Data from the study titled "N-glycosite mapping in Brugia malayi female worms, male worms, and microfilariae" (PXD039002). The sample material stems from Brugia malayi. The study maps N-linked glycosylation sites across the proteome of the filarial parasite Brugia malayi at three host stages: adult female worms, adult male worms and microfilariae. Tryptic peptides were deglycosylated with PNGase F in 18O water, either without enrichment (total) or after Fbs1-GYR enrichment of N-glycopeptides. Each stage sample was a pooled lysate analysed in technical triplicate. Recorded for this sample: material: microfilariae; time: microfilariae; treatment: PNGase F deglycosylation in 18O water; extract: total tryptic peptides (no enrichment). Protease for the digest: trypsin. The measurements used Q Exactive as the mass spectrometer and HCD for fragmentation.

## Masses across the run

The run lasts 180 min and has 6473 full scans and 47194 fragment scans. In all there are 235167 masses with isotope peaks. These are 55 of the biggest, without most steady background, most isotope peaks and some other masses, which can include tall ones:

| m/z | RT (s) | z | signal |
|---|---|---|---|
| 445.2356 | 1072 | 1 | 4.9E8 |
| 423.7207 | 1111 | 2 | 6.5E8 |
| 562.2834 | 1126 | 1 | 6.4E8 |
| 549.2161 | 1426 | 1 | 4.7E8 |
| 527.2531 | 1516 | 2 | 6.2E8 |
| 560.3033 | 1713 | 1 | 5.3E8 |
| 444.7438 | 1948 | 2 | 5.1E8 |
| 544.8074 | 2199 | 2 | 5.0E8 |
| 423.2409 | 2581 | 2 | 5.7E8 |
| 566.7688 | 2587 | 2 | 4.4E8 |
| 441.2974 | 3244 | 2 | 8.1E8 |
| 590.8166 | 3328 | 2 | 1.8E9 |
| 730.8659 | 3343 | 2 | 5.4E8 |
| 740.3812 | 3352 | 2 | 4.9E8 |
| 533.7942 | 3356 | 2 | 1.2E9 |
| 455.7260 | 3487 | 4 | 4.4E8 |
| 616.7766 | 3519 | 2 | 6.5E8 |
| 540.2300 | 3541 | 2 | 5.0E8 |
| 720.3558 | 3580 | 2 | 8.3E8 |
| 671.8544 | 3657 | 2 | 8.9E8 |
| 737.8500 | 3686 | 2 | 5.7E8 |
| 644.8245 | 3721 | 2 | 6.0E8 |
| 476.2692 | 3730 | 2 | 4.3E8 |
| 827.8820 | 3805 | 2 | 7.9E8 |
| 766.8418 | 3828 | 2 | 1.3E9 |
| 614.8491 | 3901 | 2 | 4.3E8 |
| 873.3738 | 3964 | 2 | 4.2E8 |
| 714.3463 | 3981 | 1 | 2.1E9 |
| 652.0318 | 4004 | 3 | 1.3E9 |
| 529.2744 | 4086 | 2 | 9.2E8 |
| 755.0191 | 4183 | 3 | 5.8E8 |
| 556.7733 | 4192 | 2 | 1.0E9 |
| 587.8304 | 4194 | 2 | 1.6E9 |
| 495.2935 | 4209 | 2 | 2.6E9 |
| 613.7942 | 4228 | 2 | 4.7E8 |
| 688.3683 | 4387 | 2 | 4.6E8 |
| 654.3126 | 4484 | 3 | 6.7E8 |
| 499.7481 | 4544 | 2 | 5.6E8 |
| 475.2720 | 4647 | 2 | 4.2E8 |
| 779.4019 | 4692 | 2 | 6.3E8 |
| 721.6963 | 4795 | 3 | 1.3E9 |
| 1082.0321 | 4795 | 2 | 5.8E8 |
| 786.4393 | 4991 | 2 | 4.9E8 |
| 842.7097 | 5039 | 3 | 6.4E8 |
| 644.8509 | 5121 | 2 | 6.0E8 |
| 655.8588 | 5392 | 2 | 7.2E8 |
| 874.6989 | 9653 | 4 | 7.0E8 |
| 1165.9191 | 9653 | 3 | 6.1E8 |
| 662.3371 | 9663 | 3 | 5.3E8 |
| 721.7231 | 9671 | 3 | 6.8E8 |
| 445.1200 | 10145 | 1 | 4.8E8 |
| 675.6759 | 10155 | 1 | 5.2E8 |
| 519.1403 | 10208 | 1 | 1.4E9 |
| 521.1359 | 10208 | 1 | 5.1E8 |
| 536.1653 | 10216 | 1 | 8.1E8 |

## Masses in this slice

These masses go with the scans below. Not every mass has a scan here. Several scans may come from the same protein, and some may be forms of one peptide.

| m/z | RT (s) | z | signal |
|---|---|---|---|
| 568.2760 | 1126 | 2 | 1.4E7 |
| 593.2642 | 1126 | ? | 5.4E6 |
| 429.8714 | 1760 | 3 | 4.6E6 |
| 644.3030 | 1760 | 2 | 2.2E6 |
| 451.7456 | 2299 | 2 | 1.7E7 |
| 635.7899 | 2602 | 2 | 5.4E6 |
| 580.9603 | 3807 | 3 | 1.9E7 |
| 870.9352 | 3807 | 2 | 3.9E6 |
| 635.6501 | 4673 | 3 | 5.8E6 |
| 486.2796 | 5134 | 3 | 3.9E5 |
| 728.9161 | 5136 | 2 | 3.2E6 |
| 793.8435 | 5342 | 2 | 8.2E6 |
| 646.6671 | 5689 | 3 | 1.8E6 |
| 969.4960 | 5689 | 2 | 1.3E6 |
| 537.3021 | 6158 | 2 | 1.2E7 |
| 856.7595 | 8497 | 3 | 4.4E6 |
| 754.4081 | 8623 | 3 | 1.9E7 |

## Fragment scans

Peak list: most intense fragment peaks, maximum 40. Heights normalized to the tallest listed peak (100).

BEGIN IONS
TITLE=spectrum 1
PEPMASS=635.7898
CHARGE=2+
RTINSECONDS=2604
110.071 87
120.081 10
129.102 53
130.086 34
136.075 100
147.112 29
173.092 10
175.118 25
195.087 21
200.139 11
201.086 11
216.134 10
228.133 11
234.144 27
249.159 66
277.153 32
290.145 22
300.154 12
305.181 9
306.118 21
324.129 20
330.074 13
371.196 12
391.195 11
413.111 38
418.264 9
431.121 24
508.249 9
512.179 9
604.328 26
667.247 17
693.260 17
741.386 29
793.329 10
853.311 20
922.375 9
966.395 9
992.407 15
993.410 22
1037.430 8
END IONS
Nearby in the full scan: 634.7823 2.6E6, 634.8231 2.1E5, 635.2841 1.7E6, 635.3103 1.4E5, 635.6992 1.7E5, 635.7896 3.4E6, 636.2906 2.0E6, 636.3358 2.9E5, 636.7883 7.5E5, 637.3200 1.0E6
Possible peptides: {"C(+39.99)DATVHGELASK": "moderate"}
From: Protein disulfide-isomerase (pdi, A0A1S0S010), if the peptide is right
Identified fragments:
y(1)	147.112
y(2)	234.144
y(3)	305.181
y(4)	418.264
y(6)	604.328
y(7)	741.386
y(7)^2	371.196
b(3)	330.074
b(4)	431.121
b(6)	667.247
b(8)	853.311
b(9)	966.395
b(10)	1037.430
y(1)-H2O	129.102
y(1)-NH3	130.086
y(2)-H2O	216.134
b(4)-H2O	413.111
b(5)-H2O	512.179
int. AT	173.092
int. HG	195.087
int. GEL	300.154
int. HGE-H2O	306.118
int. HGE	324.129
imm. H	110.071

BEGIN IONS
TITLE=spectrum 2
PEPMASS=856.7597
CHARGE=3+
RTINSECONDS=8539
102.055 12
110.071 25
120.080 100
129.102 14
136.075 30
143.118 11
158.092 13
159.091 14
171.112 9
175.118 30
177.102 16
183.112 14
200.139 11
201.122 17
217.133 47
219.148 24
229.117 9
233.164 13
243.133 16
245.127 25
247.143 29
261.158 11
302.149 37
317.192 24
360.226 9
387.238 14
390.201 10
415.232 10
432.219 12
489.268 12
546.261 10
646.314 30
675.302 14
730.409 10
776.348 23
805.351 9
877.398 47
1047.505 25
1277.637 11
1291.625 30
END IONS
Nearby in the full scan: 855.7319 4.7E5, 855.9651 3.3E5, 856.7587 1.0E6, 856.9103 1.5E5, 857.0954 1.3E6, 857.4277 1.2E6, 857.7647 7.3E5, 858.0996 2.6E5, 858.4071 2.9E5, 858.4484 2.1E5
Possible peptides: {"VFLEVAAGFDDIPFGITTENDAAR": "very strong"}
From: Protein disulfide-isomerase (pdi, A0A1S0S010)
Identified fragments:
y(1)	175.118
y(3)	317.192
y(4)	432.219
y(5)	546.261
y(6)	675.302
y(7)	776.348
y(8)	877.398
y(10)	1047.505
y(12)	1291.625
y(12)^2	646.314
b(2)	247.143
b(3)	360.226
b(4)	489.268
b(7)	730.409
b(12)	1277.637
y(1)-NH3	158.092
a(2)	219.148
int. VA-CO	143.118
int. VA	171.112
int. EV-CO	201.122
int. PF-CO	217.133
int. EV	229.117
int. FL-CO	233.164
int. LE	243.133
int. PF	245.127
int. FL	261.158
int. PFG	302.149
int. FLE	390.201
int. IPFG	415.232
imm. E	102.055
imm. F	120.080

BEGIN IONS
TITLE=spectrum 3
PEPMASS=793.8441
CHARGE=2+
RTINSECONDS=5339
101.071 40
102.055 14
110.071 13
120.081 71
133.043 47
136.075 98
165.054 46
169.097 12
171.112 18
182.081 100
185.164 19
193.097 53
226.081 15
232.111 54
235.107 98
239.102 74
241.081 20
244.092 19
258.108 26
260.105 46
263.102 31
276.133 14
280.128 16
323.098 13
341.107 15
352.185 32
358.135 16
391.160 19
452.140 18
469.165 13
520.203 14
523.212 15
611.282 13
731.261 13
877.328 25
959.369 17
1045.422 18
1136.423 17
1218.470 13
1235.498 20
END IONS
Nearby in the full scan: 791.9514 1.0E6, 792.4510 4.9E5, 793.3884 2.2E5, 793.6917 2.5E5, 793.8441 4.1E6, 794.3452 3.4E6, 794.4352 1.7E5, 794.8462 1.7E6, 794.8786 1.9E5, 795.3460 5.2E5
Possible peptides: {"DFQENNEVC(+57.02)VIGY": "very strong"}
From: Protein disulfide-isomerase (pdi, A0A1S0S010)
Identified fragments:
y(1)	182.081
y(2)	239.102
y(3)	352.185
y(5)	611.282
b(2)	263.102
b(3)	391.160
b(4)	520.203
b(7)	877.328
b(9)	1136.423
b(10)	1235.498
b(6)-NH3	731.261
b(8)-NH3	959.369
b(10)-NH3	1218.470
a(2)	235.107
int. IG	171.112
int. EN-H2O	226.081
int. VC(+57.02)-CO	232.111
int. EN	244.092
int. QE	258.108
int. VC(+57.02)	260.105
int. FQ	276.133
int. ENN	358.135
imm. Q	101.071
imm. E	102.055
imm. F	120.081
imm. C(cam)	133.043
imm. Y	136.075

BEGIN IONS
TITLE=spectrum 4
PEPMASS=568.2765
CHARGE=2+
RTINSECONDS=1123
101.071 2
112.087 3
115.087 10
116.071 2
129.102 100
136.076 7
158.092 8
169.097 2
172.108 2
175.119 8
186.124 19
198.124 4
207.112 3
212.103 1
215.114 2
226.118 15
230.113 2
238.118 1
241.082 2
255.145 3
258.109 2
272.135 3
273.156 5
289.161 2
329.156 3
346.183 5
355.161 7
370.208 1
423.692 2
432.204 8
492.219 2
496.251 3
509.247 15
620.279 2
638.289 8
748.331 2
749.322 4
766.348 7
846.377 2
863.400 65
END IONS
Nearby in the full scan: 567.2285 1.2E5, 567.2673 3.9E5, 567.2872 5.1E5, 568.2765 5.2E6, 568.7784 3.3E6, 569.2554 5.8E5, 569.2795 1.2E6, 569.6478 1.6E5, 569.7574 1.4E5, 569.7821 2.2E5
Possible peptides: {"SGKPQEYGGGR": "very strong"}
From: Protein disulfide-isomerase (pdi, A0A1S0S010)
Identified fragments:
y(1)	175.119
y(3)	289.161
y(4)	346.183
y(5)	509.247
y(6)	638.289
y(7)	766.348
y(8)	863.400
y(8)^2	432.204
y(9)^2	496.251
b(3)	273.156
b(4)	370.208
y(1)-NH3	158.092
y(2)-NH3	215.114
y(3)-NH3	272.135
y(4)-NH3	329.156
y(5)-NH3	492.219
y(6)-H2O	620.279
y(7)-H2O	748.331
y(7)-NH3	749.322
y(8)-NH3	846.377
y(8)-NH3^2	423.692
b(3)-H2O	255.145
int. GK	186.124
int. PQ-CO	198.124
int. PQ	226.118
int. QE-CO	230.113
int. QE	258.109
int. PQE	355.161
imm. Q	101.071
imm. R-NH3	112.087
imm. Y	136.076

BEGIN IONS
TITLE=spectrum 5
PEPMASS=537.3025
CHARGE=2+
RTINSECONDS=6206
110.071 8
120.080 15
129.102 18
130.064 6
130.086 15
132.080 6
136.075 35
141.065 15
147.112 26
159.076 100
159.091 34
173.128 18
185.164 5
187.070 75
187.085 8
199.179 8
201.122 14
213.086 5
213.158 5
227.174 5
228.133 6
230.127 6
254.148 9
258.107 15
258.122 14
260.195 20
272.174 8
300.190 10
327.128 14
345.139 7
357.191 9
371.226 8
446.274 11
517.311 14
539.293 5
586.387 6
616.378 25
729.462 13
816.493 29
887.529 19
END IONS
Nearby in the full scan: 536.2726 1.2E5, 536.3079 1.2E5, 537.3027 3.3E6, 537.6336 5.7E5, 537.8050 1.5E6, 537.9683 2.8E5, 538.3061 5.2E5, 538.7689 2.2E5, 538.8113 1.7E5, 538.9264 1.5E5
Possible peptides: {"DAASIVAWLK": "very strong"}
From: Protein disulfide-isomerase (pdi, A0A1S0S010)
Identified fragments:
y(1)	147.112
y(2)	260.195
y(3)	446.274
y(4)	517.311
y(5)	616.378
y(6)	729.462
y(7)	816.493
y(8)	887.529
b(2)	187.070
b(3)	258.107
b(4)	345.139
y(1)-H2O	129.102
y(1)-NH3	130.086
b(4)-H2O	327.128
a(2)	159.076
int. SI-CO	173.128
int. IV-CO	185.164
int. SI	201.122
int. IV	213.158
int. AW-CO	230.127
int. AW	258.122
int. SIV	300.190
int. VAW	357.191
int. ASIV	371.226
imm. W	159.091

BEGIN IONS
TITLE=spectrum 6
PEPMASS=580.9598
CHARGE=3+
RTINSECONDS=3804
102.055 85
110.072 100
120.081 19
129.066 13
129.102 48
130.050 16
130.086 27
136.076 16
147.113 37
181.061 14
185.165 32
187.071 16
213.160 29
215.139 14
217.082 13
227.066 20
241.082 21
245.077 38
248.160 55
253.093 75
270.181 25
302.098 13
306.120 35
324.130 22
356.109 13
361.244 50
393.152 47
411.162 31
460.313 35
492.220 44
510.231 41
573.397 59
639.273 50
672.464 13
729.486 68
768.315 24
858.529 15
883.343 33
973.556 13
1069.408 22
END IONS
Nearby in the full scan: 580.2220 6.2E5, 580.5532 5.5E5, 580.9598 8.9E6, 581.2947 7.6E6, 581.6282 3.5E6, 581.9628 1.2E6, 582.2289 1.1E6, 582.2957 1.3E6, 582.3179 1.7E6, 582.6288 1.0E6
Possible peptides: {"HDASVEEDEGVLVLTK": "very strong"}
From: Protein disulfide-isomerase (pdi, A0A1S0S010)
Identified fragments:
y(1)	147.113
y(2)	248.160
y(3)	361.244
y(4)	460.313
y(5)	573.397
y(6)	672.464
y(7)	729.486
y(8)	858.529
y(9)	973.556
b(2)	253.093
b(3)	324.130
b(4)	411.162
b(5)	510.231
b(6)	639.273
b(7)	768.315
b(8)	883.343
b(10)	1069.408
y(1)-H2O	129.102
y(1)-NH3	130.086
b(3)-H2O	306.120
b(4)-H2O	393.152
b(5)-H2O	492.220
int. VL-CO	185.165
int. DA	187.071
int. VL	213.160
int. LT	215.139
int. ED-CO	217.082
int. ED-H2O	227.066
int. ED	245.077
int. GVL	270.181
int. DEG	302.098
imm. E	102.055
imm. H	110.072

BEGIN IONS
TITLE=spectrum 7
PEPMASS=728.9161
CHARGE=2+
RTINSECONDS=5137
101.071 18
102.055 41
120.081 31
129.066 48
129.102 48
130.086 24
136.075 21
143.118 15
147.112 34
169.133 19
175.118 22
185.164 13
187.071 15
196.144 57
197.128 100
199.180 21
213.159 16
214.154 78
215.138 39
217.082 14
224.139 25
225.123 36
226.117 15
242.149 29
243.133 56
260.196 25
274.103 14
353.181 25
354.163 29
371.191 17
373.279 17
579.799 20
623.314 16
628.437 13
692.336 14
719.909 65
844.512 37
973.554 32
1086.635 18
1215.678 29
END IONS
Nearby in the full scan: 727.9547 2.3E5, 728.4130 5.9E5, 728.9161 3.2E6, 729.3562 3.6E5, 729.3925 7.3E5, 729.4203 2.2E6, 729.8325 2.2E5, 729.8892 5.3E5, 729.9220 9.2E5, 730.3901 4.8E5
Possible peptides: {"QIELESEGVVLLK": "very strong"}
From: Protein disulfide-isomerase (pdi, A0A1S0S010)
Identified fragments:
y(1)	147.112
y(2)	260.196
y(3)	373.279
y(6)	628.437
y(8)	844.512
y(9)	973.554
y(10)	1086.635
y(11)	1215.678
b(2)	242.149
b(3)	371.191
y(1)-H2O	129.102
y(1)-NH3	130.086
b(2)-H2O	224.139
b(2)-NH3	225.123
b(3)-H2O	353.181
b(3)-NH3	354.163
a(1)	101.071
a(2)	214.154
p-H2O^2	719.909
int. VL-CO	185.164
int. EG	187.071
int. VL	213.159
int. IE-CO	215.138
int. ES	217.082
int. IE	243.133
int. SEG	274.103
imm. E	102.055

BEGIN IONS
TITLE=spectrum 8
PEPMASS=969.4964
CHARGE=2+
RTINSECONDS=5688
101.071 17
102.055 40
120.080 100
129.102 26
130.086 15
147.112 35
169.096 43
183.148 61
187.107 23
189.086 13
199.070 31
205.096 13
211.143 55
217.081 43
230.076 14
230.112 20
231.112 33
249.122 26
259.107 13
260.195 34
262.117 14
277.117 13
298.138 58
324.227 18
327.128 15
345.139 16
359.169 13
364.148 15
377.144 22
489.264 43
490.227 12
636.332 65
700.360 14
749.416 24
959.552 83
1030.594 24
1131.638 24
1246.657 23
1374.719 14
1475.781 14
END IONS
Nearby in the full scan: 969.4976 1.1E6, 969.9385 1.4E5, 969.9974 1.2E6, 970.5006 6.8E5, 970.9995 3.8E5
Possible peptides: {"VSEFTQDTAPIIFGGDIK": "very strong"}
From: Protein disulfide-isomerase (pdi, A0A1S0S010)
Identified fragments:
y(1)	147.112
y(2)	260.195
y(5)	489.264
y(6)	636.332
y(7)	749.416
y(9)	959.552
y(10)	1030.594
y(11)	1131.638
y(12)	1246.657
y(13)	1374.719
b(2)	187.107
y(1)-H2O	129.102
y(1)-NH3	130.086
b(2)-H2O	169.096
b(3)-H2O	298.138
int. PI-CO	183.148
int. SE-CO	189.086
int. SE-H2O	199.070
int. FG	205.096
int. PI	211.143
int. SE	217.081
int. GGD	230.076
int. TQ	230.112
int. FT-H2O	231.112
int. FT	249.122
int. EF-H2O	259.107
int. FGG	262.117
int. EF	277.117
int. PII	324.227
int. TQD-H2O	327.128
int. TQD	345.139
int. SEF	364.148
int. FGGD	377.144
imm. Q	101.071
imm. E	102.055
imm. F	120.080

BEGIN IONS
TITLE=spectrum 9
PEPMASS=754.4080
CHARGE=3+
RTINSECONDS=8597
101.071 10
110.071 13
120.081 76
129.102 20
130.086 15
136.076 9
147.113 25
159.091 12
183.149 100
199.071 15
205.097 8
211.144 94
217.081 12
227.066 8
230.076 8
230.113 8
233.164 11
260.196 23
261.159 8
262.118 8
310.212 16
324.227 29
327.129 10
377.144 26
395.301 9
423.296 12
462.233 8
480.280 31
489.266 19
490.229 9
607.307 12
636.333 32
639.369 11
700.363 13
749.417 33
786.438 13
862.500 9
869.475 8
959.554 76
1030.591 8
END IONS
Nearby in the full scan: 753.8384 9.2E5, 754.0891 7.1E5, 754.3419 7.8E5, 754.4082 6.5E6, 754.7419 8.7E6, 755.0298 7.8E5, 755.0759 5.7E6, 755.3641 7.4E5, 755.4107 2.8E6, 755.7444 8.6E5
Relative to scan 8, the neutral mass is about 323.22 Da heavier. The peaks in common include that scan's y(1), y(2), y(5), y(6), y(7), y(9) and y(10).
Possible peptides: {"LPLVSEFTQDTAPIIFGGDIK": "very strong"}
From: Protein disulfide-isomerase (pdi, A0A1S0S010)
Identified fragments:
y(1)	147.113
y(2)	260.196
y(5)	489.266
y(6)	636.333
y(7)	749.417
y(8)	862.500
y(9)	959.554
y(9)^2	480.280
y(10)	1030.591
b(2)	211.144
b(3)	324.227
b(4)	423.296
b(6)	639.369
b(7)	786.438
y(1)-H2O	129.102
y(1)-NH3	130.086
b(8)-H2O	869.475
a(2)	183.149
a(4)	395.301
int. SE-H2O	199.071
int. FG	205.097
int. SE	217.081
int. GGD	230.076
int. TQ	230.113
int. IF-CO	233.164
int. IF	261.159
int. FGG	262.118
int. PLV	310.212
int. FGGD	377.144
imm. Q	101.071
imm. F	120.081

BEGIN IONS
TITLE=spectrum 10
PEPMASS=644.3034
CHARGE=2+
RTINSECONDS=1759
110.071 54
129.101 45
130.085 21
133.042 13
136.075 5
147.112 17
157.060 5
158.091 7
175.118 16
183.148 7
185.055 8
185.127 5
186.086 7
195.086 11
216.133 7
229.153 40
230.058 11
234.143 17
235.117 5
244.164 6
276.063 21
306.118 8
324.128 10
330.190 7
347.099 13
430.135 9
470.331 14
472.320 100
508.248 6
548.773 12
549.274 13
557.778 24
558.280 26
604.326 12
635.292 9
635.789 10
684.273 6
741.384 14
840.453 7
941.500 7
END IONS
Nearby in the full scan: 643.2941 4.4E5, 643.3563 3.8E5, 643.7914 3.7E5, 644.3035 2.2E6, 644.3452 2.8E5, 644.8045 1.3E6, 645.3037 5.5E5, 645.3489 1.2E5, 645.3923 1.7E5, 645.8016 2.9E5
Possible peptides: {"C(+57.02)DATVHGELASK": "very strong"}
From: Protein disulfide-isomerase (pdi, A0A1S0S010)
Identified fragments:
y(1)	147.112
y(2)	234.143
y(6)	604.326
y(7)	741.384
y(8)	840.453
y(9)	941.500
b(2)	276.063
b(3)	347.099
b(6)	684.273
y(1)-H2O	129.101
y(1)-NH3	130.085
y(2)-H2O	216.133
b(4)-H2O	430.135
a(1)	133.042
p-H2O^2	635.292
p-NH3^2	635.789
int. HGE-H2O	306.118
int. HGE	324.128
imm. H	110.071

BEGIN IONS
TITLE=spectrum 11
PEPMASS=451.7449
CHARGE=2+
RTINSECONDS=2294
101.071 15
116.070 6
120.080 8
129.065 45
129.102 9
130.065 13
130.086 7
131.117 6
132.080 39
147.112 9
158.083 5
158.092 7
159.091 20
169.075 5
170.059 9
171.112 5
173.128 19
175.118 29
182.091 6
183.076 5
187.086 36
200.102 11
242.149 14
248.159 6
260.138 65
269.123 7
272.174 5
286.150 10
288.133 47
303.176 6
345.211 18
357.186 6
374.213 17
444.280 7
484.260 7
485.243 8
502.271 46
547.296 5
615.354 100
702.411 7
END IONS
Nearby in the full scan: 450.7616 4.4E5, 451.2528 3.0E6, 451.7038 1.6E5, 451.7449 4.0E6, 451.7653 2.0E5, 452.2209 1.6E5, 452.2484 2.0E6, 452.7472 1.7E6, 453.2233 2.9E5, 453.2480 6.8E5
Possible peptides: {"TWIQAQR": "very strong"}
From: Protein disulfide-isomerase (pdi, A0A1S0S010)
Identified fragments:
y(1)	175.118
y(2)	303.176
y(3)	374.213
y(4)	502.271
y(5)	615.354
b(2)	288.133
y(1)-NH3	158.092
y(2)-NH3	286.150
y(3)-NH3	357.186
y(4)-H2O	484.260
y(4)-NH3	485.243
a(2)	260.138
int. QA	200.102
int. IQ	242.149
imm. Q	101.071
imm. W	159.091

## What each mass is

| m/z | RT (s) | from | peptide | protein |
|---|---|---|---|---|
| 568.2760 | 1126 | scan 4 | SGKPQEYGGGR | pdi |
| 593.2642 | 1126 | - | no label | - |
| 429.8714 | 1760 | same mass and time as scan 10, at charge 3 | C(+57.02)DATVHGELASK | pdi |
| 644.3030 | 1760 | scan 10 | C(+57.02)DATVHGELASK | pdi |
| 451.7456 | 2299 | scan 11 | TWIQAQR | pdi |
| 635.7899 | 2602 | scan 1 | C(+39.99)DATVHGELASK (uncertain) | pdi, if the peptide is right |
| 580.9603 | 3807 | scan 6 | HDASVEEDEGVLVLTK | pdi |
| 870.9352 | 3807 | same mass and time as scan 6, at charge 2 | HDASVEEDEGVLVLTK | pdi |
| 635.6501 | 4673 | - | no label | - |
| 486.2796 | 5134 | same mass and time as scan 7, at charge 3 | QIELESEGVVLLK | pdi |
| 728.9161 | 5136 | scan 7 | QIELESEGVVLLK | pdi |
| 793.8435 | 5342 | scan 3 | DFQENNEVC(+57.02)VIGY | pdi |
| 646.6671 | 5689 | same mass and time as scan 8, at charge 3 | VSEFTQDTAPIIFGGDIK | pdi |
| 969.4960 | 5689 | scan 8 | VSEFTQDTAPIIFGGDIK | pdi |
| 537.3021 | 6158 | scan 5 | DAASIVAWLK | pdi |
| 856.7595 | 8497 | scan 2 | VFLEVAAGFDDIPFGITTENDAAR | pdi |
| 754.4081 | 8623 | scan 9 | LPLVSEFTQDTAPIIFGGDIK | pdi |

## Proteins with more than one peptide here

- Scans 2, 3, 4, 5, 6, 7, 8, 9, 10 and 11: 10 peptides of Protein disulfide-isomerase (pdi, A0A1S0S010). These scans cover residues 21-36, 87-98, 112-132, 150-162, 173-209 and 229-256 of its 503 residues. Scan 1 may belong here too.